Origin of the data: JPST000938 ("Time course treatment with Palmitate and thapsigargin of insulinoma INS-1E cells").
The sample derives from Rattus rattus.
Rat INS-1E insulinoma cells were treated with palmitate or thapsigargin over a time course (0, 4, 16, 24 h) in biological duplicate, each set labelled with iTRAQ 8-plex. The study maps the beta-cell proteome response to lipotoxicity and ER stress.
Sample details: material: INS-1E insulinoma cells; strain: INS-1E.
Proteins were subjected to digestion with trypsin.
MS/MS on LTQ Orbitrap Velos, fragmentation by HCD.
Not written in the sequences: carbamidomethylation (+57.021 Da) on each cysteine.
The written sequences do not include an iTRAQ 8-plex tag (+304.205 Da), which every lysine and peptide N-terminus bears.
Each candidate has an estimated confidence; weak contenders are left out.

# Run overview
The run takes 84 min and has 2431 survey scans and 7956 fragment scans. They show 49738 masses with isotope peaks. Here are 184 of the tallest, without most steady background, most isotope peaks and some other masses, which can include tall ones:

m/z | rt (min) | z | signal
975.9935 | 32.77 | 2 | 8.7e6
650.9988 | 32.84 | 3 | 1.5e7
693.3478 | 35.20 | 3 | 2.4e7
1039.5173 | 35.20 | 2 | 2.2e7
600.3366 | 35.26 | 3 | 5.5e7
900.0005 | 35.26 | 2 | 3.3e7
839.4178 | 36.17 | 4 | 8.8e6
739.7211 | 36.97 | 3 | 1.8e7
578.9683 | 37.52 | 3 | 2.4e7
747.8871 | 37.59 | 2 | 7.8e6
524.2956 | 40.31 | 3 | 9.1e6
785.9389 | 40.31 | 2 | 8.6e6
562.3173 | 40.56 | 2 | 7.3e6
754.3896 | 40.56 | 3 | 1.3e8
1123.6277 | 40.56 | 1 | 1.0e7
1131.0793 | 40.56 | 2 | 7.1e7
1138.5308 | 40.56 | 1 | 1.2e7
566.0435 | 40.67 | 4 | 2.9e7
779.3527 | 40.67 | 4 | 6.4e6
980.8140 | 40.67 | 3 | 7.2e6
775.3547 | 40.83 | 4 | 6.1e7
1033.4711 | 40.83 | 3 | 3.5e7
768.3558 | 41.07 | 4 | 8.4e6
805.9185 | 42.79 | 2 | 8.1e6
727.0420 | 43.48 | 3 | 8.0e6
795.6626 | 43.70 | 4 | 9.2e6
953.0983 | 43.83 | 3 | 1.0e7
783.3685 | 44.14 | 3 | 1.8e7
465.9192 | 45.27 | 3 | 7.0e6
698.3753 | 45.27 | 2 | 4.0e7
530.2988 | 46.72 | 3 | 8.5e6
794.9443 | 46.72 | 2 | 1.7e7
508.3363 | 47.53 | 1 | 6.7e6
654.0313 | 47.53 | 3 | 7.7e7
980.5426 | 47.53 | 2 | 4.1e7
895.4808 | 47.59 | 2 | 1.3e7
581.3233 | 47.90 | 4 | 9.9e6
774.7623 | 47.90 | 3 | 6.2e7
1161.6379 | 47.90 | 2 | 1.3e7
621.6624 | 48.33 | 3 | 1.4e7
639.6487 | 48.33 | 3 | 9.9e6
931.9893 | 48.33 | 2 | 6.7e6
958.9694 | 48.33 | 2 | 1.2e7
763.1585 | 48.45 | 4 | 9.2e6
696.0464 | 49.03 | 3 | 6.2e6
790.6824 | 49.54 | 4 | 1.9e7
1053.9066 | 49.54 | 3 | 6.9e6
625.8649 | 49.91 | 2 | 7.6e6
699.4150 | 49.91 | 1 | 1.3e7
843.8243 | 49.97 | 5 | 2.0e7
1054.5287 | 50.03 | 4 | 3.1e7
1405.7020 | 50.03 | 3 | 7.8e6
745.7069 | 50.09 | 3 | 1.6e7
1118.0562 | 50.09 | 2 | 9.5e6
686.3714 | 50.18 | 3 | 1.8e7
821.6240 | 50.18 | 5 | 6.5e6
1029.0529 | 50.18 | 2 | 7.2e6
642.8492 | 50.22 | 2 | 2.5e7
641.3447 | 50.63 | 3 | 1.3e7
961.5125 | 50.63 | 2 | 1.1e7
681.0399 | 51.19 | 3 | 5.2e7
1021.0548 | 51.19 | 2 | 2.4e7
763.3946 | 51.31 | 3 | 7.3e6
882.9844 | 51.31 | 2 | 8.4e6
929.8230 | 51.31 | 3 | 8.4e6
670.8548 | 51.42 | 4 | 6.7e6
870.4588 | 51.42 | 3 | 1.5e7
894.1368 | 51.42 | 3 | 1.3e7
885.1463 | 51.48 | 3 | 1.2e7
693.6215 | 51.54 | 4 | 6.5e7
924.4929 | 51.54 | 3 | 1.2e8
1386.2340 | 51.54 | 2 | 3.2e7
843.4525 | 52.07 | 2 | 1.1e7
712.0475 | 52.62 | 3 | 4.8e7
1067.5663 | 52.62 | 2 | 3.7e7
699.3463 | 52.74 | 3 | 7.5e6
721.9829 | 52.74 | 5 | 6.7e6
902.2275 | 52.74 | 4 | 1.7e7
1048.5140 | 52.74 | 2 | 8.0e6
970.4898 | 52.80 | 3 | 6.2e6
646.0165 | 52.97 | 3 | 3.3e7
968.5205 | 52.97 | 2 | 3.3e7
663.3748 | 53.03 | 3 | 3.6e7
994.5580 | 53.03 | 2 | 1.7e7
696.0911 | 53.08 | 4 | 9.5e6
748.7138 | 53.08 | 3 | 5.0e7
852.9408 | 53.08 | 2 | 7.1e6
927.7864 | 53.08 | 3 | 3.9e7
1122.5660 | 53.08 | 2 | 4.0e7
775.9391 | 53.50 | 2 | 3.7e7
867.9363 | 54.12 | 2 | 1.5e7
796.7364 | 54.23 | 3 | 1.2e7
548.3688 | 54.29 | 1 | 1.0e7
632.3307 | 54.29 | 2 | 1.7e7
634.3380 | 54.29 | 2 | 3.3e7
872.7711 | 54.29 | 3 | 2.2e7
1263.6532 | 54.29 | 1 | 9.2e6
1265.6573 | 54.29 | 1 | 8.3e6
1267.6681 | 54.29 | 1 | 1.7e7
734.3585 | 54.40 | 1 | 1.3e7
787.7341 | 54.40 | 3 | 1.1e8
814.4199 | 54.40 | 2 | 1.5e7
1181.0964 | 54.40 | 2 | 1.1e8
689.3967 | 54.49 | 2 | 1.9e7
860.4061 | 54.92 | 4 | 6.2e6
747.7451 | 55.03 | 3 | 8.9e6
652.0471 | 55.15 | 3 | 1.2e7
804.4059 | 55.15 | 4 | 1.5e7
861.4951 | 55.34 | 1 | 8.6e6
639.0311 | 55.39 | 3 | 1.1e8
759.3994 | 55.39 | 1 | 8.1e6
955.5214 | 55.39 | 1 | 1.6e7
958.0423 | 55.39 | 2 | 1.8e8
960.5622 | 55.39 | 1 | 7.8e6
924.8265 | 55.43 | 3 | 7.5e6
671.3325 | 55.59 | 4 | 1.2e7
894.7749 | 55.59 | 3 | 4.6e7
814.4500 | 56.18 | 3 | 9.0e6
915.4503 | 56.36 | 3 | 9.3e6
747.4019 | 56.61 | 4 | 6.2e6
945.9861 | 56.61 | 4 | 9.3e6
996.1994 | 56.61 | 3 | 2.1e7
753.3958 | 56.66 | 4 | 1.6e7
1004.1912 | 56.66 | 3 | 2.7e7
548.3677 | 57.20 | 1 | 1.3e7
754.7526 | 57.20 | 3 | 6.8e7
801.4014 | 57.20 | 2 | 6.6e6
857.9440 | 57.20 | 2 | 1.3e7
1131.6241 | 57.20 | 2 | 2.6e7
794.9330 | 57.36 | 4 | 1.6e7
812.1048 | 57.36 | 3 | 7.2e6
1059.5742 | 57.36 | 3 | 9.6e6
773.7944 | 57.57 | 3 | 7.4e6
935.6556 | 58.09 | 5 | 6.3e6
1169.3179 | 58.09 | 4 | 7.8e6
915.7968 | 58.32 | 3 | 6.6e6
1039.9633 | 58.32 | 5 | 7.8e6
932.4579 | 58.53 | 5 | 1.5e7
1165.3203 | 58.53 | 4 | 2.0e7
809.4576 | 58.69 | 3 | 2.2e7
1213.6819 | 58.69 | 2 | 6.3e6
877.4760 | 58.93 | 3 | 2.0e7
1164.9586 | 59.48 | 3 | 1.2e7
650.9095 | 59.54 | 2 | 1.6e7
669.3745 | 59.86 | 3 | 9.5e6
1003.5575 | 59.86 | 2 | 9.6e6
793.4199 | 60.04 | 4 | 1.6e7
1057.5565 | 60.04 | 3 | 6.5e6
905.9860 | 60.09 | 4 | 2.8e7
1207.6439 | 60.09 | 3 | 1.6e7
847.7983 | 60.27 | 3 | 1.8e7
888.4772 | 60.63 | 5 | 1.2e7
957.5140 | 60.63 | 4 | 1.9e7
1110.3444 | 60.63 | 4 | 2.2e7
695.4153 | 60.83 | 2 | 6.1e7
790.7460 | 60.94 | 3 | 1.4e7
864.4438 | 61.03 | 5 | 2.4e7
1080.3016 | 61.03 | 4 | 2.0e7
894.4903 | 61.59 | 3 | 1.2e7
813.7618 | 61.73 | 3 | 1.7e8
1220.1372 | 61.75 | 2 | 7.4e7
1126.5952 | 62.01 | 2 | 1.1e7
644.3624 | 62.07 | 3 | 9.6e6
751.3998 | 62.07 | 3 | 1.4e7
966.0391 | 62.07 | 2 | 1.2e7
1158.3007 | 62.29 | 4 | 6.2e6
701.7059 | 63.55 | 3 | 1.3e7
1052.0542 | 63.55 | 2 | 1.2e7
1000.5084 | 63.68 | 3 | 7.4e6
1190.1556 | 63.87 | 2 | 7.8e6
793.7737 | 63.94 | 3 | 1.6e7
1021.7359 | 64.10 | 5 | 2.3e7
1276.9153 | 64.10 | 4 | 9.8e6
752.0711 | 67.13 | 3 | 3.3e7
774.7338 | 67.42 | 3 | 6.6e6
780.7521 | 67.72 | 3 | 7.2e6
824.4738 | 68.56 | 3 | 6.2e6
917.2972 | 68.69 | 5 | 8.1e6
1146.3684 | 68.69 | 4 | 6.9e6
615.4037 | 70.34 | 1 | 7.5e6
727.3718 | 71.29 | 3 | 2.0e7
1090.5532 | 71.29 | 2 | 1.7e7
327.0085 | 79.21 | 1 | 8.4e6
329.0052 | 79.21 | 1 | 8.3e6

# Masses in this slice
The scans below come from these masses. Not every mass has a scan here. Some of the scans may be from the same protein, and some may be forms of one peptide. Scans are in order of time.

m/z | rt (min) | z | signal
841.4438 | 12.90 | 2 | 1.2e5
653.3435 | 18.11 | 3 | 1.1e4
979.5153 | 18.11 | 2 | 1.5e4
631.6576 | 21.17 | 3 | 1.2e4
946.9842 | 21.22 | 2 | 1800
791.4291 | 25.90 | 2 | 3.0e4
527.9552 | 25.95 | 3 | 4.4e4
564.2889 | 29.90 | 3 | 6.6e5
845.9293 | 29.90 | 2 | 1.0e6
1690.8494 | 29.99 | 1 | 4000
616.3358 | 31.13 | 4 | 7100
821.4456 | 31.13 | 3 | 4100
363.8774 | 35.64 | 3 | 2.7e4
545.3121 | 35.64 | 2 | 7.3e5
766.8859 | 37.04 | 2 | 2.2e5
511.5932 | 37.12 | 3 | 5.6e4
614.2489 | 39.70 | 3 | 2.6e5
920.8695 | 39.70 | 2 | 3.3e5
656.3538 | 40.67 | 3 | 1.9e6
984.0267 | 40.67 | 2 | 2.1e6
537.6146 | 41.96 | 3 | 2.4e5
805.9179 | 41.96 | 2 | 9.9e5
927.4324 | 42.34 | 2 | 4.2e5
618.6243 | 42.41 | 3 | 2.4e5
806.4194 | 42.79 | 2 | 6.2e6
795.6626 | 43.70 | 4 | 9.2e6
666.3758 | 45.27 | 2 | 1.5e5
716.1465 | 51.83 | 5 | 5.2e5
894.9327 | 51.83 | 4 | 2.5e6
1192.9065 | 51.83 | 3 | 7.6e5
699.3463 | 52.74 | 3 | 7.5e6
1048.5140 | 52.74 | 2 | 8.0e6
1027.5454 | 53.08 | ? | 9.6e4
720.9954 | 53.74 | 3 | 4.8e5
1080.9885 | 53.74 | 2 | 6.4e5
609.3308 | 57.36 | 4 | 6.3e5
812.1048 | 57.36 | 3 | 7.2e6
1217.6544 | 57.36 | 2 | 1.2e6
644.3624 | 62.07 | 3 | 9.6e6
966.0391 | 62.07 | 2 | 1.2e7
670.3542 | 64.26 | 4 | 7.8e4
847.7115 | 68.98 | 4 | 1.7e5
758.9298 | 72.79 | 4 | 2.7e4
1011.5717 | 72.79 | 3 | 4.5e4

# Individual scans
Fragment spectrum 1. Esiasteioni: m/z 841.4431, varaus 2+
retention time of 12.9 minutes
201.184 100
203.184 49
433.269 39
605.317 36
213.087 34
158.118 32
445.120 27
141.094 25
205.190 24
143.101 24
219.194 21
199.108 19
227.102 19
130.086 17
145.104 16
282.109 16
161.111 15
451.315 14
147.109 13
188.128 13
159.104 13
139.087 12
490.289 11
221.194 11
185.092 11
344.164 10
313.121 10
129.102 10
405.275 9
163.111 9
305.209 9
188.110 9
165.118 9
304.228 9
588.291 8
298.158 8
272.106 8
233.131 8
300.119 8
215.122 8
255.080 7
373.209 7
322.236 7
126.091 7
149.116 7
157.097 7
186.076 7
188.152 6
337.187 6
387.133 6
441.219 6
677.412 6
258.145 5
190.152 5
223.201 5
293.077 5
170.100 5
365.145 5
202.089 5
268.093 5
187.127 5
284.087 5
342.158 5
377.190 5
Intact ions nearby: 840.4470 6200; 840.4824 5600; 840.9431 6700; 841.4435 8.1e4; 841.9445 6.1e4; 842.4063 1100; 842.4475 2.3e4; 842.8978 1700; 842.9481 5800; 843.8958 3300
Likeliest peptide: QGDPDSTPEK
Confidence: 0.90
Protein: DnaJ homolog subfamily C member 12 (Dnajc12, Q925T0, Rattus norvegicus)
Peak identities: 451.315 y1 +K; 677.412 y3 +PE; 433.269 b1 +Q; 490.289 b2 +G; 605.317 b3 +D; 588.291 b3-NH3; 405.275 a1; 305.209 tag ion

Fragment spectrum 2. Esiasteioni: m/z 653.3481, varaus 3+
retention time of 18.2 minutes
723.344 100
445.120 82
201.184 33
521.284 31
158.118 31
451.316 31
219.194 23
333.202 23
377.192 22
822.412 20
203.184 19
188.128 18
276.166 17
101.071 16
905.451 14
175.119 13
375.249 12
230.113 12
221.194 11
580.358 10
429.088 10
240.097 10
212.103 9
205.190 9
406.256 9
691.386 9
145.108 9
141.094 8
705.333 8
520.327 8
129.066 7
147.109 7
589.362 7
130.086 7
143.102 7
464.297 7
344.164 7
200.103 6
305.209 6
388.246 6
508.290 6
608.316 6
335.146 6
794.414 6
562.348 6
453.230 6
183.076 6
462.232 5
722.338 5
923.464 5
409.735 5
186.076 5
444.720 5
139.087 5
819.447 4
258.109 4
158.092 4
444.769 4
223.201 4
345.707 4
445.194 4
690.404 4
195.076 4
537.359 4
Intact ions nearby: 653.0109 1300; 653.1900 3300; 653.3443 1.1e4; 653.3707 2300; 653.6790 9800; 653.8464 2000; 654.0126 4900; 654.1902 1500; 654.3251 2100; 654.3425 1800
Likeliest peptide: TDSDVTQAQQEK
Confidence: 0.99
Protein: Angel homolog 2 (Angel2, F1LT13, Rattus norvegicus)
Peak identities: 451.316 y1 +K; 580.358 y2 +E; 406.256 b1 +T; 521.284 b2 +D; 608.316 b3 +S; 723.344 b4 +D; 822.412 b5 +V; 923.464 b6 +T; 562.348 y2-H2O; 690.404 y3-H2O; 691.386 y3-NH3; 345.707 y3-H2O²⁺; 819.447 y4-NH3; 409.735 y4-H2O²⁺; 705.333 b4-H2O; 905.451 b6-H2O; 794.414 a5; 101.071 immonium Q; 305.209 tag ion

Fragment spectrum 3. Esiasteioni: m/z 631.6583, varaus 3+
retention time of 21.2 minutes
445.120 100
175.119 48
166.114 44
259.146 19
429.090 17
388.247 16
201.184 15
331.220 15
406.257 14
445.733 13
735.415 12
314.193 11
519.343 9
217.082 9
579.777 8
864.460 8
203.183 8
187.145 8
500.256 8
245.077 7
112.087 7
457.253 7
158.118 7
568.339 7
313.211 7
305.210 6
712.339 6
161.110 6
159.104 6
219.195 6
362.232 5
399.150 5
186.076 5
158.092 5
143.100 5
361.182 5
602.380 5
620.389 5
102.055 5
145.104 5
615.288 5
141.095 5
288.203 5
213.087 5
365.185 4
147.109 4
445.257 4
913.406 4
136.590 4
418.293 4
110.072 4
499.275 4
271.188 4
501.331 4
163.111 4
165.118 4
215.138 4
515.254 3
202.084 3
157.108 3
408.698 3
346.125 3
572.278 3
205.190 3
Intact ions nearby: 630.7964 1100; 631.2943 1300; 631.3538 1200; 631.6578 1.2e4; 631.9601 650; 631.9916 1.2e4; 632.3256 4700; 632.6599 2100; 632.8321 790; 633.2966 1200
Likeliest peptide: TLTDEVNSPDADRR
Confidence: 0.99
Protein: SWI/SNF related, matrix associated, actin dependent regulator of chromatin, subfamily c, member 2 (Smarcc2, D4A510, Rattus norvegicus)
Peak identities: 175.119 y1 +R; 331.220 y2 +R; 166.114 y2²⁺; 259.146 y4²⁺ +AD; 365.185 y6²⁺ +PD; 408.698 y7²⁺ +S; 515.254 y9²⁺ +VN; 579.777 y10²⁺ +E; 406.257 b1 +T; 519.343 b2 +L; 620.389 b3 +T; 735.415 b4 +D; 864.460 b5 +E; 157.108 y1-H2O; 158.092 y1-NH3; 313.211 y2-H2O; 314.193 y2-NH3; 499.275 y4-H2O; 500.256 y4-NH3; 615.288 y5-NH3; 712.339 y6-NH3; 913.406 y8-NH3; 501.331 b2-H2O; 602.380 b3-H2O; 187.145 internal LT-CO; 202.084 internal NS; 213.087 internal PD; 215.138 internal LT; 217.082 internal TD; 245.077 internal DE; 346.125 internal TDE; 399.150 internal PDAD; 102.055 immonium E; 112.087 immonium R-NH3; 305.210 tag ion

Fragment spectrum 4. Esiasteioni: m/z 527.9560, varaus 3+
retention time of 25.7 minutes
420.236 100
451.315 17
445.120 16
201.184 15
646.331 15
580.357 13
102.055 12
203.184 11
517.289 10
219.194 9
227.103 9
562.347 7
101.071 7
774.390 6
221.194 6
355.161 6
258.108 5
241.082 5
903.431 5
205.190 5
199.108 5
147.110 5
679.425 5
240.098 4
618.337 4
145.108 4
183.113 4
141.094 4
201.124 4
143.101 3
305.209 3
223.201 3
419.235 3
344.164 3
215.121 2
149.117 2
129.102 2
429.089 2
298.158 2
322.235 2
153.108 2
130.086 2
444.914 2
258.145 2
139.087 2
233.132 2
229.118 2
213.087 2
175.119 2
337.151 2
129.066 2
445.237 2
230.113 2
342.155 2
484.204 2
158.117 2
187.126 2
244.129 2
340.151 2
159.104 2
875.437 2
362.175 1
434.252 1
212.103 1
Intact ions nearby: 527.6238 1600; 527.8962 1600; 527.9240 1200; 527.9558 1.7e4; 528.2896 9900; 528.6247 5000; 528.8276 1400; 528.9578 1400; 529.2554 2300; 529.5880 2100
Likeliest peptide: DPEQEVEK
Confidence: 0.99
Protein: Arsenite-resistance protein 2 (Srrt, A0A8I6AM26, Rattus norvegicus)
Peak identities: 451.315 y1 +K; 580.357 y2 +E; 679.425 y3 +V; 420.236 b1 +D; 517.289 b2 +P; 646.331 b3 +E; 774.390 b4 +Q; 903.431 b5 +E; 562.347 y2-H2O; 618.337 a3; 875.437 a5; 199.108 internal PE-CO; 201.124 internal EV-CO; 227.103 internal PE; 229.118 internal EV; 230.113 internal EQ-CO; 240.098 internal EQ-H2O; 258.108 internal EQ; 337.151 internal PEQ-H2O; 355.161 internal PEQ; 484.204 internal PEQE; 101.071 immonium Q; 102.055 immonium E; 305.209 tag ion

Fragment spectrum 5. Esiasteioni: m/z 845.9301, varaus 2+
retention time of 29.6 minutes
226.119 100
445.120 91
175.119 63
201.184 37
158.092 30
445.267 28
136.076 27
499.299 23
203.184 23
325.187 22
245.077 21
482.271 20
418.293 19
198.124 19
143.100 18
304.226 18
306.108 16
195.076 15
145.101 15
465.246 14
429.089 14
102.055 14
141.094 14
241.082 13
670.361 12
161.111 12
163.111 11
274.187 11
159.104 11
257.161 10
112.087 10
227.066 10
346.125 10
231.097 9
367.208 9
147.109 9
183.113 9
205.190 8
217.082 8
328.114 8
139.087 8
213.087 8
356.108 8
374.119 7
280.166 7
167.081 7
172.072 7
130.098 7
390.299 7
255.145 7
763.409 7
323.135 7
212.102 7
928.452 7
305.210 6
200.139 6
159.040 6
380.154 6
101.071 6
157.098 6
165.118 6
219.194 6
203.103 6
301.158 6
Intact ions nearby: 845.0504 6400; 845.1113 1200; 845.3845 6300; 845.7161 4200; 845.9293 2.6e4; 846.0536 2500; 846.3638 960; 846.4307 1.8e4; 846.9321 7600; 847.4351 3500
Likeliest peptide: LTEDEEGNPQVR
Confidence: 0.99
Protein: Ac1164 (Pdhx, Q7TQ85, Rattus norvegicus)
Peak identities: 175.119 y1 +R; 274.187 y2 +V; 499.299 y4 +PQ; 670.361 y6 +GN; 928.452 y8 +EE; 418.293 b1 +L; 763.409 b4 +TED; 158.092 y1-NH3; 257.161 y2-NH3; 482.271 y4-NH3; 390.299 a1; 325.187 internal PQV; 328.114 internal TED-H2O; 346.125 internal TED; 356.108 internal EDE-H2O; 374.119 internal EDE; 101.071 immonium Q; 102.055 immonium E; 112.087 immonium R-NH3; 305.210 tag ion

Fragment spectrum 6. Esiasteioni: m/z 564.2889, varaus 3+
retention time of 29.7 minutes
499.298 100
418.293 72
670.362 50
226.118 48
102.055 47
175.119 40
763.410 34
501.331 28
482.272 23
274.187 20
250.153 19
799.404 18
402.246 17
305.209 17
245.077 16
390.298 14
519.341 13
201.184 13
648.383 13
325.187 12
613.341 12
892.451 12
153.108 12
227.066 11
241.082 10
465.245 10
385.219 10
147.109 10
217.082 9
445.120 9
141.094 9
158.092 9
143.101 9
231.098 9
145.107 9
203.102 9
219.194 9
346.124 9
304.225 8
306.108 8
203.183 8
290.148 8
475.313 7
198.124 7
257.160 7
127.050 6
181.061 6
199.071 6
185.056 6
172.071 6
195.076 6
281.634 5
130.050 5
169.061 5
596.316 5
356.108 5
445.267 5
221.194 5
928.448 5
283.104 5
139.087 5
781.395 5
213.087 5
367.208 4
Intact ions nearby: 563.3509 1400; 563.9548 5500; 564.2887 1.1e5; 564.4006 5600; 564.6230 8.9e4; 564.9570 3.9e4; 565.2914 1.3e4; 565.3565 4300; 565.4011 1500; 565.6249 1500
The same neutral mass as scan 5, at another charge and at about the same time. Shared peaks include that scan's b1, b4, y1, y2, y4, y6 and y8.
Likeliest peptide: LTEDEEGNPQVR
Confidence: 0.99
Protein: Ac1164 (Pdhx, Q7TQ85, Rattus norvegicus)
Peak identities: 175.119 y1 +R; 274.187 y2 +V; 402.246 y3 +Q; 499.298 y4 +P; 250.153 y4²⁺; 613.341 y5 +N; 670.362 y6 +G; 799.404 y7 +E; 928.448 y8 +E; 418.293 b1 +L; 519.341 b2 +T; 648.383 b3 +E; 763.410 b4 +D; 892.451 b5 +E; 158.092 y1-NH3; 257.160 y2-NH3; 385.219 y3-NH3; 482.272 y4-NH3; 596.316 y5-NH3; 781.395 y7-H2O; 501.331 b2-H2O; 390.298 a1; 172.071 internal GN; 198.124 internal PQ-CO; 203.102 internal TE-CO; 213.087 internal TE-H2O; 217.082 internal ED-CO; 226.118 internal PQ; 227.066 internal ED-H2O; 231.098 internal TE; 245.077 internal ED; 325.187 internal PQV; 346.124 internal TED; 102.055 immonium E; 305.209 tag ion

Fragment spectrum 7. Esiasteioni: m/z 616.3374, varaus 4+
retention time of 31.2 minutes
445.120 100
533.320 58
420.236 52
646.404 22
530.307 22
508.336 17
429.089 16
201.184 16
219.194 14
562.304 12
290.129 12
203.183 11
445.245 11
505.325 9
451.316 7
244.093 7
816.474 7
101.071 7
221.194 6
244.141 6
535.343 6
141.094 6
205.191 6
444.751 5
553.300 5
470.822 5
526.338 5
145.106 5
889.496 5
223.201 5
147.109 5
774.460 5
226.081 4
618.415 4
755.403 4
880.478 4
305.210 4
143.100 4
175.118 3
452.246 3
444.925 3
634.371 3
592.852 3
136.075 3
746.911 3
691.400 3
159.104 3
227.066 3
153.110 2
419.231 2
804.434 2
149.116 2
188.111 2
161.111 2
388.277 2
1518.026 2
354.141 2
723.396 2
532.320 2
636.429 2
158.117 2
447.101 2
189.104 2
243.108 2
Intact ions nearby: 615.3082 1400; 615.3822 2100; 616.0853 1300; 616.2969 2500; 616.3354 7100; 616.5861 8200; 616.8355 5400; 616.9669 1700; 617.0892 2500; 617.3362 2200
Likeliest peptide: DLIQDQNM[+15.9949]DEKGK
Confidence: 0.99
Protein: Pinin (Pnn, D3ZAY8, Rattus norvegicus)
Peak identities: 451.316 y1 +K; 508.336 y2 +G; 470.822 y3²⁺ +K; 535.343 y4²⁺ +E; 592.852 y5²⁺ +D; 723.396 y7²⁺ +NM[+15.9949]; 420.236 b1 +D; 533.320 b2 +L; 646.404 b3 +I; 774.460 b4 +Q; 889.496 b5 +D; 526.338 y4-H2O²⁺; 691.400 y7-CH4SO²⁺; 505.325 a2; 618.415 a3; 101.071 immonium Q; 305.210 tag ion

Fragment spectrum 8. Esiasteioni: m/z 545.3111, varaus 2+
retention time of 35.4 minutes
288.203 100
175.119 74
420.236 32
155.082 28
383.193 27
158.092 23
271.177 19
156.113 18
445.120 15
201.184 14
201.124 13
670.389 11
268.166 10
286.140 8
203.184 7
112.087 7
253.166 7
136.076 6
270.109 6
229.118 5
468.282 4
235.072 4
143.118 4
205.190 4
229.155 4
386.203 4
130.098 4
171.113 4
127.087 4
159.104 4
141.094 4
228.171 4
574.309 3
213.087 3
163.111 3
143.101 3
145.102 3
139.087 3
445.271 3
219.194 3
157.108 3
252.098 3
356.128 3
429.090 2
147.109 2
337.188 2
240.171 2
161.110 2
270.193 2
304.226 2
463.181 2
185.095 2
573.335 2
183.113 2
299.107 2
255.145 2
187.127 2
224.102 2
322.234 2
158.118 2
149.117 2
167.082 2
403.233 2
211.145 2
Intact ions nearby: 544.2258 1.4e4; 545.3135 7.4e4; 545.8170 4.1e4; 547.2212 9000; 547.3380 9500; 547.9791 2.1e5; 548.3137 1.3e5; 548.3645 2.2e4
Likeliest peptide: DPGLDLR
Confidence: 0.99
Protein: Ester hydrolase C11orf54 homolog (Q5U2Q3, Rattus norvegicus)
Peak identities: 175.119 y1 +R; 288.203 y2 +L; 403.233 y3 +D; 573.335 y5 +GL; 670.389 y6 +P; 420.236 b1 +D; 574.309 b3 +PG; 157.108 y1-H2O; 158.092 y1-NH3; 270.193 y2-H2O; 271.177 y2-NH3; 386.203 y3-NH3; 127.087 internal PG-CO; 143.118 internal GL-CO; 155.082 internal PG; 171.113 internal GL; 201.124 internal LD-CO; 229.118 internal LD; 268.166 internal PGL; 286.140 internal GLD; 383.193 internal PGLD; 112.087 immonium R-NH3

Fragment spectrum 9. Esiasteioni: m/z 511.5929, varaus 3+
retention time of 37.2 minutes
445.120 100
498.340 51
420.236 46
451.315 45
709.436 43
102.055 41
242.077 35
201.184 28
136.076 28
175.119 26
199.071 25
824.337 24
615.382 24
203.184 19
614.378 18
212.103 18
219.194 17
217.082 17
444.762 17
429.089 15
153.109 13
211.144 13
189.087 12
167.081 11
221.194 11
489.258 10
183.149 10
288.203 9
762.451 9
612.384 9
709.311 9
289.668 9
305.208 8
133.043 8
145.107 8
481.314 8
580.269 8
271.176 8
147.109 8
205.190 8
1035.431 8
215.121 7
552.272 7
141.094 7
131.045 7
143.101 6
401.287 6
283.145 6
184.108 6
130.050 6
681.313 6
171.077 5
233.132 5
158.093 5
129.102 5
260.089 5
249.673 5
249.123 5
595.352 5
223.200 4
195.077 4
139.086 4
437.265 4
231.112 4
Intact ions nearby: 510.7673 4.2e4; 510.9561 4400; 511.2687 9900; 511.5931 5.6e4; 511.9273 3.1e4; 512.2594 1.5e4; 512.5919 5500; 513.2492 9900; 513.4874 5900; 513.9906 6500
Likeliest peptide: DCEDPNPLIR
Confidence: 0.99
Protein: AP-2 complex subunit beta (Ap2b1, P62944, Rattus norvegicus) (or a close relative)
Peak identities: 175.119 y1 +R; 288.203 y2 +I; 401.287 y3 +L; 498.340 y4 +P; 249.673 y4²⁺; 612.384 y5 +N; 709.436 y6 +P; 420.236 b1 +D; 580.269 b2 +C; 709.311 b3 +E; 824.337 b4 +D; 1035.431 b6 +PN; 158.093 y1-NH3; 271.176 y2-NH3; 481.314 y4-NH3; 595.352 y5-NH3; 552.272 a2; 681.313 a3; 102.055 immonium E; 133.043 immonium C(cam); 305.208 tag ion

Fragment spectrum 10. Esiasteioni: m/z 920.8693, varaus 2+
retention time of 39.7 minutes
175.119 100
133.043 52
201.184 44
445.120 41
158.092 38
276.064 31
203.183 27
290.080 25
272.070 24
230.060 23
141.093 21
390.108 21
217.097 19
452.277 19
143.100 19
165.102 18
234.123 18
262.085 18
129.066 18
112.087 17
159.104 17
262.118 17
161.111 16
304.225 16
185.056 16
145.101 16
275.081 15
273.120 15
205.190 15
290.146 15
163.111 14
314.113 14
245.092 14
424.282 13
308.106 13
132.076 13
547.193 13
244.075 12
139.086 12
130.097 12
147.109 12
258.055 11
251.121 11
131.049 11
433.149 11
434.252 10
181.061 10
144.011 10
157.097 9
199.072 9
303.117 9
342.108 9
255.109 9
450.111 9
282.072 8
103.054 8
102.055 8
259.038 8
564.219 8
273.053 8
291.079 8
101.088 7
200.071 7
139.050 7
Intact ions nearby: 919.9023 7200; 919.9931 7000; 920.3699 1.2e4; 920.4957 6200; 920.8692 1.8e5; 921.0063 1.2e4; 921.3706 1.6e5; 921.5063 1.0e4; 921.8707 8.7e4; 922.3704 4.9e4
Likeliest peptide: FCECDNFNCDR
Confidence: 0.90
Protein: Integrin beta (Itgb1, A0ABK0LKB1, Rattus norvegicus)
Peak identities: 175.119 y1 +R; 290.146 y2 +D; 564.219 y4 +NC; 452.277 b1 +F; 158.092 y1-NH3; 273.120 y2-NH3; 433.149 y3-NH3; 547.193 y4-NH3; 424.282 a1; 390.108 internal CDN; 450.111 internal CEC; 102.055 immonium E; 112.087 immonium R-NH3; 133.043 immonium C(cam)

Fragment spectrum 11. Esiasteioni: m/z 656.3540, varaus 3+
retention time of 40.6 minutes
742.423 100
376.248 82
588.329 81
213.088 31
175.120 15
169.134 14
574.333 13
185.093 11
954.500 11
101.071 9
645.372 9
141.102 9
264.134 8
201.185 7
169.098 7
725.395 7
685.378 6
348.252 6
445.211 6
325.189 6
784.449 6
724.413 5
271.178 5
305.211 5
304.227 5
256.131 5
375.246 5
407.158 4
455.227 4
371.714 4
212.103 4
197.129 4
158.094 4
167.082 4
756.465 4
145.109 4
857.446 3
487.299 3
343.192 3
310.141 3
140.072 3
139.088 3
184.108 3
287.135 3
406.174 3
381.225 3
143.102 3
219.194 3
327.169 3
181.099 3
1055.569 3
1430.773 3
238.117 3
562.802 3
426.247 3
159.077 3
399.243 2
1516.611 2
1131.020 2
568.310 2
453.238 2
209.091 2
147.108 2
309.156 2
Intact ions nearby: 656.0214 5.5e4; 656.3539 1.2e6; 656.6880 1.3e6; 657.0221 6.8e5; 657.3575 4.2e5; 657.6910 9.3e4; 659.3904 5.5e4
Likeliest peptide: APDPVQTPDPASAQLR
Confidence: 0.99
Protein: Acyl-CoA (8-3)-desaturase (Fads1, Q920R3, Rattus norvegicus)
Peak identities: 175.120 y1 +R; 487.299 y4 +AQL; 574.333 y5 +S; 645.372 y6 +A; 742.423 y7 +P; 371.714 y7²⁺; 857.446 y8 +D; 954.500 y9 +P; 1055.569 y10 +T; 376.248 b1 +A; 588.329 b3 +PD; 685.378 b4 +P; 784.449 b5 +V; 158.094 y1-NH3; 271.178 y2-NH3; 399.243 y3-NH3; 724.413 y7-H2O; 725.395 y7-NH3; 348.252 a1; 756.465 a5; 141.102 internal PA-CO; 159.077 internal AS; 169.098 internal PA; 169.134 internal PV-CO; 185.093 internal PD-CO; 197.129 internal PV; 213.088 internal PD; 238.117 internal PAS-H2O; 256.131 internal PAS; 287.135 internal SAQ; 309.156 internal QTP-H2O; 310.141 internal PDP; 325.189 internal PVQ; 327.169 internal QTP; 455.227 internal PASAQ; 568.310 internal PASAQL; 101.071 immonium Q; 305.211 tag ion

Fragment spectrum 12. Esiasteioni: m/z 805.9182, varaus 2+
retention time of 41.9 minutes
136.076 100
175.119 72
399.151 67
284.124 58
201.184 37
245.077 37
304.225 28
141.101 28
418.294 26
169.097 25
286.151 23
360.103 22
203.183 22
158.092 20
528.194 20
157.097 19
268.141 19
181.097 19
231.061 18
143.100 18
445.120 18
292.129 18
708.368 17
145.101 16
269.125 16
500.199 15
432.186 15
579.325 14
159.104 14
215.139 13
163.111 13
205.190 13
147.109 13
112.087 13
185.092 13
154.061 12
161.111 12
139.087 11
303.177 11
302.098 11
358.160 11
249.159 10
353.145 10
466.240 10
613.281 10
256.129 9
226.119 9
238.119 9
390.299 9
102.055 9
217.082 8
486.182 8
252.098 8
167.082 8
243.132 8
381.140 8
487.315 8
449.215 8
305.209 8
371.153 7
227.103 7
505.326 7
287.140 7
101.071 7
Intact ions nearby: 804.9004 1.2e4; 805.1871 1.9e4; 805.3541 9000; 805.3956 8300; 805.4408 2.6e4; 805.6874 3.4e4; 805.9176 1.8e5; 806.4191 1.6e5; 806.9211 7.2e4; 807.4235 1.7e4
Likeliest peptide: LSPADDELYQR
Confidence: 0.99
Protein: NADH dehydrogenase [ubiquinone] 1 alpha subcomplex assembly factor 3 (Ndufaf3, O08776, Rattus norvegicus)
Peak identities: 175.119 y1 +R; 303.177 y2 +Q; 466.240 y3 +Y; 579.325 y4 +L; 708.368 y5 +E; 418.294 b1 +L; 505.326 b2 +S; 158.092 y1-NH3; 286.151 y2-NH3; 449.215 y3-NH3; 487.315 b2-H2O; 390.299 a1; 238.119 internal SPA-H2O; 256.129 internal SPA; 284.124 internal PAD; 302.098 internal ADD; 358.160 internal DEL; 360.103 internal DDE; 371.153 internal SPAD; 399.151 internal PADD; 528.194 internal PADDE; 101.071 immonium Q; 102.055 immonium E; 112.087 immonium R-NH3; 136.076 immonium Y; 305.209 tag ion

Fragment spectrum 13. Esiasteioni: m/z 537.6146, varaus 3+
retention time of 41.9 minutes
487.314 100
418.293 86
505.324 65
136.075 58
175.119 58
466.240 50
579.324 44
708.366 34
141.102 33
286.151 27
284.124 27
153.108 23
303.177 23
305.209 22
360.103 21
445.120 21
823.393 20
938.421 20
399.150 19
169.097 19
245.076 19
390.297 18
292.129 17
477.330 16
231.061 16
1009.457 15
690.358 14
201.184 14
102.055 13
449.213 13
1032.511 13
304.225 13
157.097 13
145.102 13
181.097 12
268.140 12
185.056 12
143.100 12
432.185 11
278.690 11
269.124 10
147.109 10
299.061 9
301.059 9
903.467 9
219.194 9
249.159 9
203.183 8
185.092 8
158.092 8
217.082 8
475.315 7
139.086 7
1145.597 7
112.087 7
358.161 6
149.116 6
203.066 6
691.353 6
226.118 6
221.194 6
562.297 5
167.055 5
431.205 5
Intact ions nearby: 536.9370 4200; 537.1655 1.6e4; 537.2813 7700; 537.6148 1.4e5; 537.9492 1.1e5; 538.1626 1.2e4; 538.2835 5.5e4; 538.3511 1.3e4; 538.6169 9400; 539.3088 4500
The same neutral mass as scan 12, in a different charge state and at about the same time. The peaks in common include scan 12's b1, b2, y1, y2, y3, y4 and y5.
Likeliest peptide: LSPADDELYQR
Confidence: 0.99
Protein: NADH dehydrogenase [ubiquinone] 1 alpha subcomplex assembly factor 3 (Ndufaf3, O08776, Rattus norvegicus)
Peak identities: 175.119 y1 +R; 303.177 y2 +Q; 466.240 y3 +Y; 579.324 y4 +L; 708.366 y5 +E; 823.393 y6 +D; 938.421 y7 +D; 1009.457 y8 +A; 418.293 b1 +L; 505.324 b2 +S; 903.467 b6; 1032.511 b7 +E; 1145.597 b8 +L; 158.092 y1-NH3; 286.151 y2-NH3; 449.213 y3-NH3; 562.297 y4-NH3; 690.358 y5-H2O; 487.314 b2-H2O; 390.297 a1; 477.330 a2; 141.102 internal PA-CO; 157.097 internal SP-CO; 169.097 internal PA; 185.092 internal SP; 203.066 internal DD-CO; 217.082 internal DE-CO; 231.061 internal DD; 245.076 internal DE; 284.124 internal PAD; 292.129 internal YQ; 358.161 internal DEL; 360.103 internal DDE; 399.150 internal PADD; 102.055 immonium E; 112.087 immonium R-NH3; 136.075 immonium Y; 305.209 tag ion; 691.353 y5-H2O 13C

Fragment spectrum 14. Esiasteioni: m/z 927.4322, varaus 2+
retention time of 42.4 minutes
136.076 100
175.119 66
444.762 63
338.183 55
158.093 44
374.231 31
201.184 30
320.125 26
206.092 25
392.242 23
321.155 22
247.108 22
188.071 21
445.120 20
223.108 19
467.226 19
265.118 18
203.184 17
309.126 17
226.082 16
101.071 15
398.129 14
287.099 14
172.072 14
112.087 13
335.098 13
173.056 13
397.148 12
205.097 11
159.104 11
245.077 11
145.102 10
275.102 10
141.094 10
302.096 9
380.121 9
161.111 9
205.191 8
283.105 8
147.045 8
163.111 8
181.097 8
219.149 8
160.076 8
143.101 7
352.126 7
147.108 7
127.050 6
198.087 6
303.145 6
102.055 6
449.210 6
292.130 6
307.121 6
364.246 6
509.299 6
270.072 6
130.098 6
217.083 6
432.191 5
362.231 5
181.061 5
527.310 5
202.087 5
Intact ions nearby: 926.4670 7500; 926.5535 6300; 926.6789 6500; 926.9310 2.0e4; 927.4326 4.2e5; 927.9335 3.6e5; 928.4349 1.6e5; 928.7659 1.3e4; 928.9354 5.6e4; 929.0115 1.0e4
Likeliest peptide: SYQNGDVFGDEYR
Confidence: 0.90
Protein: Proliferation-inducing protein 13 (C13h1orf21, A6ICT2, Rattus norvegicus)
Peak identities: 175.119 y1 +R; 338.183 y2 +Y; 467.226 y3 +E; 392.242 b1 +S; 158.093 y1-NH3; 321.155 y2-NH3; 449.210 y3-H2O; 364.246 a1; 527.310 a2; 287.099 internal NGD; 302.096 internal GDE; 320.125 internal FGD; 101.071 immonium Q; 102.055 immonium E; 112.087 immonium R-NH3; 136.076 immonium Y

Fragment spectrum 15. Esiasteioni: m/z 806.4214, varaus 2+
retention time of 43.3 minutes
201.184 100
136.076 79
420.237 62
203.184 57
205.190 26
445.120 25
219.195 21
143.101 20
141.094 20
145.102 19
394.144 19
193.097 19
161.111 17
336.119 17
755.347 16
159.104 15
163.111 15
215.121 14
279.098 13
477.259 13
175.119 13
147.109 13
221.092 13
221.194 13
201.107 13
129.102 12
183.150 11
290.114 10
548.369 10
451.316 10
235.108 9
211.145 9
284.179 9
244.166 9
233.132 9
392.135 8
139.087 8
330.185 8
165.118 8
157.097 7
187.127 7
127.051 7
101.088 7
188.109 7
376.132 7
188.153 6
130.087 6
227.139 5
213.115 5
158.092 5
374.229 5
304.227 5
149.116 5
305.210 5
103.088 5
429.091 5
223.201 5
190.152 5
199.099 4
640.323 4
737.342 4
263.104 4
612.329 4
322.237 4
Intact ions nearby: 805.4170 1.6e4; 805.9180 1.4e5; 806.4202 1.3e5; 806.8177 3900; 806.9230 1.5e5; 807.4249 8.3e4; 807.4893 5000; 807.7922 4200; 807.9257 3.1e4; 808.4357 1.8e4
Likeliest peptide: unassigned

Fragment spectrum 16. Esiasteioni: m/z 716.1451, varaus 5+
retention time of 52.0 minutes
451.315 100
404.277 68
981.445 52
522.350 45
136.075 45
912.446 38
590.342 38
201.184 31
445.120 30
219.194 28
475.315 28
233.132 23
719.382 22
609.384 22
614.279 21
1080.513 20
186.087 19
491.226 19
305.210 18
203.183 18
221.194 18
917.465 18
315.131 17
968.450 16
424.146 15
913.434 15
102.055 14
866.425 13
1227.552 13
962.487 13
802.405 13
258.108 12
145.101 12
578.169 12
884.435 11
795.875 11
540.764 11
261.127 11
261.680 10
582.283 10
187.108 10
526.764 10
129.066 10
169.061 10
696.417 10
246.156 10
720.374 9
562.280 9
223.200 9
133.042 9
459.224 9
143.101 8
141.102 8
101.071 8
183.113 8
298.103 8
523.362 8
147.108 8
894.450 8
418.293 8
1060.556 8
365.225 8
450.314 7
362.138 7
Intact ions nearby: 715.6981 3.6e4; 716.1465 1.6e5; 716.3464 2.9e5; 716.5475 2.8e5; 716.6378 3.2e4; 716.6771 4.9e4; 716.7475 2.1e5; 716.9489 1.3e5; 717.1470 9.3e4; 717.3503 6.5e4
Likeliest peptide: VADEM[+15.9949]DVM[+15.9949]LGQEVGYSIRFEDCSSAK
Confidence: 0.99
Protein: ATP-dependent RNA helicase DHX15 (Dhx15, A0A8I5ZT94, Rattus norvegicus)
Peak identities: 451.315 y1 +K; 522.350 y2 +A; 261.680 y2²⁺; 609.384 y3 +S; 696.417 y4 +S; 802.405 y11²⁺; 912.446 y13²⁺ +GY; 404.277 b1 +V; 475.315 b2 +A; 590.342 b3 +D; 719.382 b4 +E; 866.425 b5 +M[+15.9949]; 981.445 b6 +D; 1080.513 b7 +V; 1227.552 b8 +M[+15.9949]; 186.087 internal GQ; 233.132 internal M[+15.9949]L-CO; 258.108 internal QE; 261.127 internal M[+15.9949]L; 315.131 internal GQE; 362.138 internal M[+15.9949]DV; 101.071 immonium Q; 102.055 immonium E; 133.042 immonium C(cam); 136.075 immonium Y; 305.210 tag ion; 523.362 y2 13C; 720.374 b4 13C

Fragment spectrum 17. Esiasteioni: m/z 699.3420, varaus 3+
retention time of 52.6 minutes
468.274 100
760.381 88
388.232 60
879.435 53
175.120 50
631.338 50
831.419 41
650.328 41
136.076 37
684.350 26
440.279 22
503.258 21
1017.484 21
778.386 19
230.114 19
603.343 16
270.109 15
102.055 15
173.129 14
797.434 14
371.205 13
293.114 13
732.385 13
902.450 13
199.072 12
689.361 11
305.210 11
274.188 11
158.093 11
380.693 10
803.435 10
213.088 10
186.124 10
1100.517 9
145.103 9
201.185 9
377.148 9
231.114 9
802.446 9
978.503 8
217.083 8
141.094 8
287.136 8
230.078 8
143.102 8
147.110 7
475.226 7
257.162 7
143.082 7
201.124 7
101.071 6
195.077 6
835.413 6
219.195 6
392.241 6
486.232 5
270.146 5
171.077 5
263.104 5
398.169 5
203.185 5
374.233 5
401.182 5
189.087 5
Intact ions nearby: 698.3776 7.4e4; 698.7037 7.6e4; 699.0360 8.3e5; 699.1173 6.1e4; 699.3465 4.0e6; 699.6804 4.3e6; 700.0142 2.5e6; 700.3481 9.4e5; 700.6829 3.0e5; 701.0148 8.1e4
Likeliest peptide: YYEAADTVTQFDNVR
Confidence: 0.99
Protein: SWI/SNF related, matrix associated, actin dependent regulator of chromatin, subfamily c, member 2 (Smarcc2, D4A510, Rattus norvegicus)
Peak identities: 175.120 y1 +R; 274.188 y2 +V; 388.232 y3 +N; 503.258 y4 +D; 650.328 y5 +F; 778.386 y6 +Q; 879.435 y7 +T; 978.503 y8 +V; 468.274 b1 +Y; 631.338 b2 +Y; 760.381 b3 +E; 831.419 b4 +A; 902.450 b5 +A; 1017.484 b6 +D; 158.093 y1-NH3; 257.162 y2-NH3; 371.205 y3-NH3; 486.232 y4-NH3; 380.693 y6-H2O²⁺; 1100.517 b7-H2O; 440.279 a1; 603.343 a2; 732.385 a3; 803.435 a4; 143.082 internal AA; 173.129 internal TV-CO; 189.087 internal DT-CO; 199.072 internal DT-H2O; 201.124 internal TV; 217.083 internal DT; 230.078 internal DN; 230.114 internal TQ; 263.104 internal FD; 293.114 internal YE; 377.148 internal FDN; 101.071 immonium Q; 102.055 immonium E; 136.076 immonium Y; 305.210 tag ion

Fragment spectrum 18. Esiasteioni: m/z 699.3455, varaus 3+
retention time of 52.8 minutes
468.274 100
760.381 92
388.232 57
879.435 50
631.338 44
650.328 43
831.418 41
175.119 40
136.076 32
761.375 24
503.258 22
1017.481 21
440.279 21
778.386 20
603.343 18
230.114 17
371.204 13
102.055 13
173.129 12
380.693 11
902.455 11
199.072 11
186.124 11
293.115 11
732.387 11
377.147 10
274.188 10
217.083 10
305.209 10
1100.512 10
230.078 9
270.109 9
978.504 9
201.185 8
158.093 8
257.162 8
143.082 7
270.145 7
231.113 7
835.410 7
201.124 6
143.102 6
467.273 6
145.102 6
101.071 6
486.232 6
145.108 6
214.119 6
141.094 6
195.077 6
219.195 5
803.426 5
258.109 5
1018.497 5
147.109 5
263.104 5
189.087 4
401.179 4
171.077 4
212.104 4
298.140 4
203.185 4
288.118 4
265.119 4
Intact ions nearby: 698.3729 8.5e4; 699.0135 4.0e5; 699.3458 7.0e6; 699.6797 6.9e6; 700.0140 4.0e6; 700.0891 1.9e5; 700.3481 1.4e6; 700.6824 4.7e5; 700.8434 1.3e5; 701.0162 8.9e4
Same precursor as scan 17 and at about the same time. The peaks in common include that scan's y1, y2, y3, y4, y5, y6, y7 and y8.
Likeliest peptide: YYEAADTVTQFDNVR
Confidence: 0.99
Protein: SWI/SNF related, matrix associated, actin dependent regulator of chromatin, subfamily c, member 2 (Smarcc2, D4A510, Rattus norvegicus)
Peak identities: 175.119 y1 +R; 274.188 y2 +V; 388.232 y3 +N; 503.258 y4 +D; 650.328 y5 +F; 778.386 y6 +Q; 879.435 y7 +T; 978.504 y8 +V; 468.274 b1 +Y; 631.338 b2 +Y; 760.381 b3 +E; 831.418 b4 +A; 902.455 b5 +A; 1017.481 b6 +D; 158.093 y1-NH3; 257.162 y2-NH3; 371.204 y3-NH3; 486.232 y4-NH3; 380.693 y6-H2O²⁺; 1100.512 b7-H2O; 440.279 a1; 603.343 a2; 732.387 a3; 803.426 a4; 143.082 internal AA; 173.129 internal TV-CO; 186.124 internal NV-CO; 189.087 internal DT-CO; 199.072 internal DT-H2O; 201.124 internal TV; 212.104 internal TQ-H2O; 214.119 internal NV; 217.083 internal DT; 230.078 internal DN; 230.114 internal TQ; 258.109 internal AAD; 263.104 internal FD; 265.119 internal YE-CO; 270.109 internal ADT-H2O; 288.118 internal ADT; 293.115 internal YE; 377.147 internal FDN; 101.071 immonium Q; 102.055 immonium E; 136.076 immonium Y; 305.209 tag ion; 761.375 b3 13C; 1018.497 b6 13C

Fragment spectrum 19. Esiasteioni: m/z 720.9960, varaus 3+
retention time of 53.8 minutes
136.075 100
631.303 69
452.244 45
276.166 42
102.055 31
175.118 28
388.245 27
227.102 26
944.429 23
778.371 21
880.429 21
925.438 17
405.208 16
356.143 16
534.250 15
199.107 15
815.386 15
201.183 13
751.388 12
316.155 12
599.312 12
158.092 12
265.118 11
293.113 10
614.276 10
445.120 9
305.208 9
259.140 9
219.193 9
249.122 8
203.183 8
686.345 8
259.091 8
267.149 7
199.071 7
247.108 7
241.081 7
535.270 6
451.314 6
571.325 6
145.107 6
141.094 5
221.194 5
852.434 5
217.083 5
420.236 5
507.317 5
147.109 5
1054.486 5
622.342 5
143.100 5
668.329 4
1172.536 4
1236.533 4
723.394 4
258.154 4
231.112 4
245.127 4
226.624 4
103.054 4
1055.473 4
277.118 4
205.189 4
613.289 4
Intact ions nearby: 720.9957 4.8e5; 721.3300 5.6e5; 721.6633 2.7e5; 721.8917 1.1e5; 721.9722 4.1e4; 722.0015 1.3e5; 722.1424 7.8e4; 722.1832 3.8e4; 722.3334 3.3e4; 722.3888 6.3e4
Likeliest peptide: M[+15.9949]FSEEYEFFPEETR
Confidence: 0.99
Protein: E3 ubiquitin-protein ligase TTC3 (Ttc3, D3ZSP7, Rattus norvegicus)
Peak identities: 175.118 y1 +R; 276.166 y2 +T; 405.208 y3 +E; 534.250 y4 +E; 631.303 y5 +P; 316.155 y5²⁺; 778.371 y6 +F; 925.438 y7 +F; 1054.486 y8 +E; 452.244 b1 +M[+15.9949]; 599.312 b2 +F; 686.345 b3 +S; 815.386 b4 +E; 944.429 b5 +E; 1236.533 b7 +YE; 158.092 y1-NH3; 258.154 y2-H2O; 259.140 y2-NH3; 613.289 y5-H2O; 614.276 y5-NH3; 622.342 b3-CH4SO; 668.329 b3-H2O; 751.388 b4-CH4SO; 880.429 b5-CH4SO; 1172.536 b7-CH4SO; 571.325 a2; 199.071 internal SE-H2O; 199.107 internal PE-CO; 217.083 internal SE; 227.102 internal PE; 241.081 internal EE-H2O; 245.127 internal FP; 249.122 internal EF-CO; 259.091 internal EE; 265.118 internal EY-CO; 277.118 internal EF; 293.113 internal EY; 356.143 internal PEE; 102.055 immonium E; 136.075 immonium Y; 305.208 tag ion; 1055.473 y8 13C

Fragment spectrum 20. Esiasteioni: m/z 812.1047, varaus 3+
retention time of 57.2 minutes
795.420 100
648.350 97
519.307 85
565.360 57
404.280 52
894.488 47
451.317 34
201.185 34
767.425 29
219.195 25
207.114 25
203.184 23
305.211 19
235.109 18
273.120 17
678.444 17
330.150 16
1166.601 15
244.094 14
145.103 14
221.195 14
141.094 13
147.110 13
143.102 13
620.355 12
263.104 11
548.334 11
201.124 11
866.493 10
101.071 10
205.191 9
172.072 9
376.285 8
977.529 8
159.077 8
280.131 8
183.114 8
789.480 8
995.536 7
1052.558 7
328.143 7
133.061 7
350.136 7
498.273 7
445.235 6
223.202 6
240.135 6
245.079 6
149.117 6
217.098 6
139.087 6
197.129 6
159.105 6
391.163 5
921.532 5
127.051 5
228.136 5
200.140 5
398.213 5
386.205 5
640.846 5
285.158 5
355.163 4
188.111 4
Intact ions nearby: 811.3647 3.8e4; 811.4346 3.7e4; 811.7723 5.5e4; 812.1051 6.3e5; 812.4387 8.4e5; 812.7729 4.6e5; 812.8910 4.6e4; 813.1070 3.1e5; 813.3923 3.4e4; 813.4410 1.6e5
Likeliest peptide: VDEFVTGNLSFDQINK
Confidence: 0.99
Protein: Alcohol dehydrogenase class-3 (Adh5, P12711, Rattus norvegicus)
Peak identities: 451.317 y1 +K; 565.360 y2 +N; 678.444 y3 +I; 921.532 y5 +DQ; 404.280 b1 +V; 519.307 b2 +D; 648.350 b3 +E; 795.420 b4 +F; 894.488 b5 +V; 995.536 b6 +T; 1052.558 b7 +G; 1166.601 b8 +N; 548.334 y2-NH3; 789.480 y4-NH3; 977.529 b6-H2O; 376.285 a1; 620.355 a3; 767.425 a4; 866.493 a5; 159.077 internal TG; 172.072 internal GN; 183.114 internal VT-H2O; 200.140 internal NL-CO; 201.124 internal VT; 207.114 internal SF-CO; 217.098 internal SF-H2O; 228.136 internal NL; 235.109 internal SF; 244.094 internal DQ; 245.079 internal DE; 263.104 internal FD; 273.120 internal TGN; 285.158 internal GNL; 350.136 internal SFD; 386.205 internal TGNL; 391.163 internal FDQ; 101.071 immonium Q; 305.211 tag ion

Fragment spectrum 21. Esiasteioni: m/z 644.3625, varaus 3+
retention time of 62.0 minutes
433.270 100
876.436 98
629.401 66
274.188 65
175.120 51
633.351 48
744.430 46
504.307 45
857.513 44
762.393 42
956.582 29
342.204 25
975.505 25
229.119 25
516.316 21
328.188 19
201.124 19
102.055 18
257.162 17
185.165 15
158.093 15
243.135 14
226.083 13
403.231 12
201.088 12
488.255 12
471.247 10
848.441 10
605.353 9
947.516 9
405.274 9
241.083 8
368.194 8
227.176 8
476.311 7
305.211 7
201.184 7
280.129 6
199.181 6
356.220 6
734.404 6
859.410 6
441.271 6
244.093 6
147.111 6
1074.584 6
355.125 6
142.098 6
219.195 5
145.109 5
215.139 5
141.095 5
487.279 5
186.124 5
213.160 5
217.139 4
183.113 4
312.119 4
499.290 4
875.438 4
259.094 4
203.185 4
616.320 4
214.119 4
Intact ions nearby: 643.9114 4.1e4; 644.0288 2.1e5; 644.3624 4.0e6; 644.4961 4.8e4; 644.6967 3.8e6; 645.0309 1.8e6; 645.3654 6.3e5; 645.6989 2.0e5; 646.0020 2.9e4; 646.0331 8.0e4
Likeliest peptide: QAEENVVIDILEVR
Confidence: 0.99
Protein: Sortilin-related VPS10 domain containing receptor 2 (Sorcs2, D3ZW09, Rattus norvegicus)
Peak identities: 175.120 y1 +R; 274.188 y2 +V; 403.231 y3 +E; 516.316 y4 +L; 629.401 y5 +I; 744.430 y6 +D; 857.513 y7 +I; 956.582 y8 +V; 433.270 b1 +Q; 504.307 b2 +A; 633.351 b3 +E; 762.393 b4 +E; 876.436 b5 +N; 975.505 b6 +V; 1074.584 b7 +V; 158.093 y1-NH3; 257.162 y2-NH3; 499.290 y4-NH3; 487.279 b2-NH3; 616.320 b3-NH3; 859.410 b5-NH3; 405.274 a1; 476.311 a2; 605.353 a3; 734.404 a4; 848.441 a5; 947.516 a6; 185.165 internal VI-CO; 186.124 internal NV-CO; 199.181 internal IL-CO; 201.088 internal AE; 201.124 internal ID-CO; 213.160 internal VI; 214.119 internal NV; 215.139 internal LE-CO; 226.083 internal EN-H2O; 227.176 internal IL; 229.119 internal ID; 241.083 internal EE-H2O; 243.135 internal LE; 244.093 internal EN; 259.094 internal EE; 328.188 internal VID; 342.204 internal IDI; 356.220 internal ILE; 441.271 internal VIDI; 471.247 internal DILE; 102.055 immonium E; 305.211 tag ion

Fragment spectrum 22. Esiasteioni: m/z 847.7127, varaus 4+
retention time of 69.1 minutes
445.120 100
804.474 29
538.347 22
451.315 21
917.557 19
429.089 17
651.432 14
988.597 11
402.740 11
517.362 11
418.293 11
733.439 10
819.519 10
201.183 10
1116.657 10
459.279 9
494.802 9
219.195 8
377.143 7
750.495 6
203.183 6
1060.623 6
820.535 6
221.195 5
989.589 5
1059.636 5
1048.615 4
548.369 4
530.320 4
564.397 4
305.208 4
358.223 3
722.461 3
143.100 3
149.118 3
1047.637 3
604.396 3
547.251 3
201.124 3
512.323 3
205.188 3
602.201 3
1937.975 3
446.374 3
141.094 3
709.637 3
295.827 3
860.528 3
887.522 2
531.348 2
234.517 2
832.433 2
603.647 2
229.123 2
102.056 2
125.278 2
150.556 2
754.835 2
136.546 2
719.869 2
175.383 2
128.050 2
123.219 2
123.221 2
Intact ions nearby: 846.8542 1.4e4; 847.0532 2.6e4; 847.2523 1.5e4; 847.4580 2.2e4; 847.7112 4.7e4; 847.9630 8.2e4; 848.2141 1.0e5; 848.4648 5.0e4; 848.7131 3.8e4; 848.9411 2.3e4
Likeliest peptide: unidentified

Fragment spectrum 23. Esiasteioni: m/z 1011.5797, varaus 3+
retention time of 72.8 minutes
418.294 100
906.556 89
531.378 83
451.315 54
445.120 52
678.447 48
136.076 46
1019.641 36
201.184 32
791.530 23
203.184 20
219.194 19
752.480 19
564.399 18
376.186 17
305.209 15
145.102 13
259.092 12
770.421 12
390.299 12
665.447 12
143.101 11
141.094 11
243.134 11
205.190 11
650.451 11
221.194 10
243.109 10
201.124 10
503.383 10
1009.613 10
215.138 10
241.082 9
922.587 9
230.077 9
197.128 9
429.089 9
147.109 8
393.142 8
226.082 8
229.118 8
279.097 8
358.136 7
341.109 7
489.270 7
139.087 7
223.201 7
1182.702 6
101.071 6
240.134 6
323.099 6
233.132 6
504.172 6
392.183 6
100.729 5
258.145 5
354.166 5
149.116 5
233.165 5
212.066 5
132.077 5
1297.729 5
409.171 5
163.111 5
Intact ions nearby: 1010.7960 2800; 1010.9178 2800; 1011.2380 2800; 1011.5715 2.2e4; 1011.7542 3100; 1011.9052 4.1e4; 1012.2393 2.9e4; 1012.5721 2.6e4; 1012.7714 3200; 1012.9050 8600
Likeliest peptide: LIFLDLYDNQIEEISGLSTLK
Confidence: 0.90
Protein: Leucine-rich repeat-containing protein 49 (Lrrc49, F7FG58, Rattus norvegicus)
Peak identities: 451.315 y1 +K; 564.399 y2 +L; 665.447 y3 +T; 752.480 y4 +S; 922.587 y6 +GL; 1009.613 y7 +S; 418.294 b1 +L; 531.378 b2 +I; 678.447 b3 +F; 791.530 b4 +L; 906.556 b5 +D; 1019.641 b6 +L; 1182.702 b7 +Y; 1297.729 b8 +D; 390.299 a1; 503.383 a2; 650.451 a3; 197.128 internal TL-H2O; 201.124 internal IS; 215.138 internal TL; 229.118 internal LD; 230.077 internal DN; 240.134 internal ISG-H2O; 241.082 internal EE-H2O; 243.109 internal NQ; 243.134 internal IE; 258.145 internal ISG; 259.092 internal EE; 279.097 internal YD; 358.136 internal DNQ; 376.186 internal FLD; 392.183 internal DLY; 393.142 internal YDN; 489.270 internal IFLD; 101.071 immonium Q; 136.076 immonium Y; 305.209 tag ion

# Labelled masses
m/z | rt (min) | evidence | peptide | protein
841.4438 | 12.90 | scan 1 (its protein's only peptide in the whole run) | QGDPDSTPEK | Dnajc12 (rests on one peptide)
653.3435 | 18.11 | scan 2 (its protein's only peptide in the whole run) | TDSDVTQAQQEK | Angel2 (rests on one peptide)
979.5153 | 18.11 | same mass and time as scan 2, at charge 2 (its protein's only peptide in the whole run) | TDSDVTQAQQEK | Angel2 (rests on one peptide)
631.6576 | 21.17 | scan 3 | TLTDEVNSPDADRR | Smarcc2
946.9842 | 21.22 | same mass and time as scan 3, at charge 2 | TLTDEVNSPDADRR | Smarcc2
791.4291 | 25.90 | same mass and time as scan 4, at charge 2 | DPEQEVEK | Srrt
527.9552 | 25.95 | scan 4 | DPEQEVEK | Srrt
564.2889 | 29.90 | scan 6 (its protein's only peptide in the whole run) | LTEDEEGNPQVR | Pdhx (rests on one peptide)
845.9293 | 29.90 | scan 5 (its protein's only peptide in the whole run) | LTEDEEGNPQVR | Pdhx (rests on one peptide)
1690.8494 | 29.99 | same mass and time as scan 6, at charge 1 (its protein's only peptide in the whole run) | LTEDEEGNPQVR | Pdhx (rests on one peptide)
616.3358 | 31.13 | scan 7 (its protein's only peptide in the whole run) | DLIQDQNM[+15.9949]DEKGK | Pnn (rests on one peptide)
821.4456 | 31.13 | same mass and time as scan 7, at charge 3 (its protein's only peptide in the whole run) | DLIQDQNM[+15.9949]DEKGK | Pnn (rests on one peptide)
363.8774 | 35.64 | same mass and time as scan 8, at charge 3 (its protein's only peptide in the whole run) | DPGLDLR | Ester hydrolase C11orf54 homolog (Q5U2Q3) (rests on one peptide)
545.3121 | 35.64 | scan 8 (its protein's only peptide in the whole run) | DPGLDLR | Ester hydrolase C11orf54 homolog (Q5U2Q3) (rests on one peptide)
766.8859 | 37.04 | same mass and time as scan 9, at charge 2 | DCEDPNPLIR | Ap2b1 (or a close relative)
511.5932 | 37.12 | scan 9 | DCEDPNPLIR | Ap2b1 (or a close relative)
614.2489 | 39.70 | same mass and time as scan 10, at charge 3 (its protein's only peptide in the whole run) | FCECDNFNCDR | Itgb1 (rests on one peptide)
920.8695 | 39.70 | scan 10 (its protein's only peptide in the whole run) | FCECDNFNCDR | Itgb1 (rests on one peptide)
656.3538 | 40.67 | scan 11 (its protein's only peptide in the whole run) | APDPVQTPDPASAQLR | Fads1 (rests on one peptide)
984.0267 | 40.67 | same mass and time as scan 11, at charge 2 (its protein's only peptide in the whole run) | APDPVQTPDPASAQLR | Fads1 (rests on one peptide)
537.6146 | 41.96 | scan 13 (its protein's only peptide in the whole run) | LSPADDELYQR | Ndufaf3 (rests on one peptide)
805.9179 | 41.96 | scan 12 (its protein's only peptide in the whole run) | LSPADDELYQR | Ndufaf3 (rests on one peptide)
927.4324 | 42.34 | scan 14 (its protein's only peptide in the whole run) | SYQNGDVFGDEYR | C13h1orf21 (rests on one peptide)
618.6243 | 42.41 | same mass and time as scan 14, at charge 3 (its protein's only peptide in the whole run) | SYQNGDVFGDEYR | C13h1orf21 (rests on one peptide)
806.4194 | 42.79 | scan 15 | no label | -
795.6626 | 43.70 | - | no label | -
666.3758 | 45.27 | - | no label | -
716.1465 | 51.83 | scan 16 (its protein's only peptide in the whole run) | VADEM[+15.9949]DVM[+15.9949]LGQEVGYSIRFEDCSSAK | Dhx15 (rests on one peptide)
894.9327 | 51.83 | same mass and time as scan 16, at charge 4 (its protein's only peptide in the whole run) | VADEM[+15.9949]DVM[+15.9949]LGQEVGYSIRFEDCSSAK | Dhx15 (rests on one peptide)
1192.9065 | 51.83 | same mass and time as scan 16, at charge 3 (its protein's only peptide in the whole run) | VADEM[+15.9949]DVM[+15.9949]LGQEVGYSIRFEDCSSAK | Dhx15 (rests on one peptide)
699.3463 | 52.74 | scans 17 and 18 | YYEAADTVTQFDNVR | Smarcc2
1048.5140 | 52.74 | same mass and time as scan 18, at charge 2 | YYEAADTVTQFDNVR | Smarcc2
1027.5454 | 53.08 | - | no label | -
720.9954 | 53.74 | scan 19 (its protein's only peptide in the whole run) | M[+15.9949]FSEEYEFFPEETR | Ttc3 (rests on one peptide)
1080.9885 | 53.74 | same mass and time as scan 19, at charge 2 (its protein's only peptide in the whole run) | M[+15.9949]FSEEYEFFPEETR | Ttc3 (rests on one peptide)
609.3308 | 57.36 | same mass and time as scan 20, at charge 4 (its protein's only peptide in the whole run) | VDEFVTGNLSFDQINK | Adh5 (rests on one peptide)
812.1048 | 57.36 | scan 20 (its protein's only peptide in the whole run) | VDEFVTGNLSFDQINK | Adh5 (rests on one peptide)
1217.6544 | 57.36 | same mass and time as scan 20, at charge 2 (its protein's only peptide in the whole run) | VDEFVTGNLSFDQINK | Adh5 (rests on one peptide)
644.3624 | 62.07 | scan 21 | QAEENVVIDILEVR | Sorcs2
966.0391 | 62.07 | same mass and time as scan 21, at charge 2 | QAEENVVIDILEVR | Sorcs2
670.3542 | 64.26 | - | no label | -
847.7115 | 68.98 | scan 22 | no label | -
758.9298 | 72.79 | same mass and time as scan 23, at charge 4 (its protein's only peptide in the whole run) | LIFLDLYDNQIEEISGLSTLK | Lrrc49 (rests on one peptide)
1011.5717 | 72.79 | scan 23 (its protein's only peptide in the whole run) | LIFLDLYDNQIEEISGLSTLK | Lrrc49 (rests on one peptide)

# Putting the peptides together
- Scans 3, 17 and 18: 2 peptides of SWI/SNF related, matrix associated, actin dependent regulator of chromatin, subfamily c, member 2 (Smarcc2, D4A510, Rattus norvegicus). These scans cover residues 14-28 and 276-289 of its 1247 residues.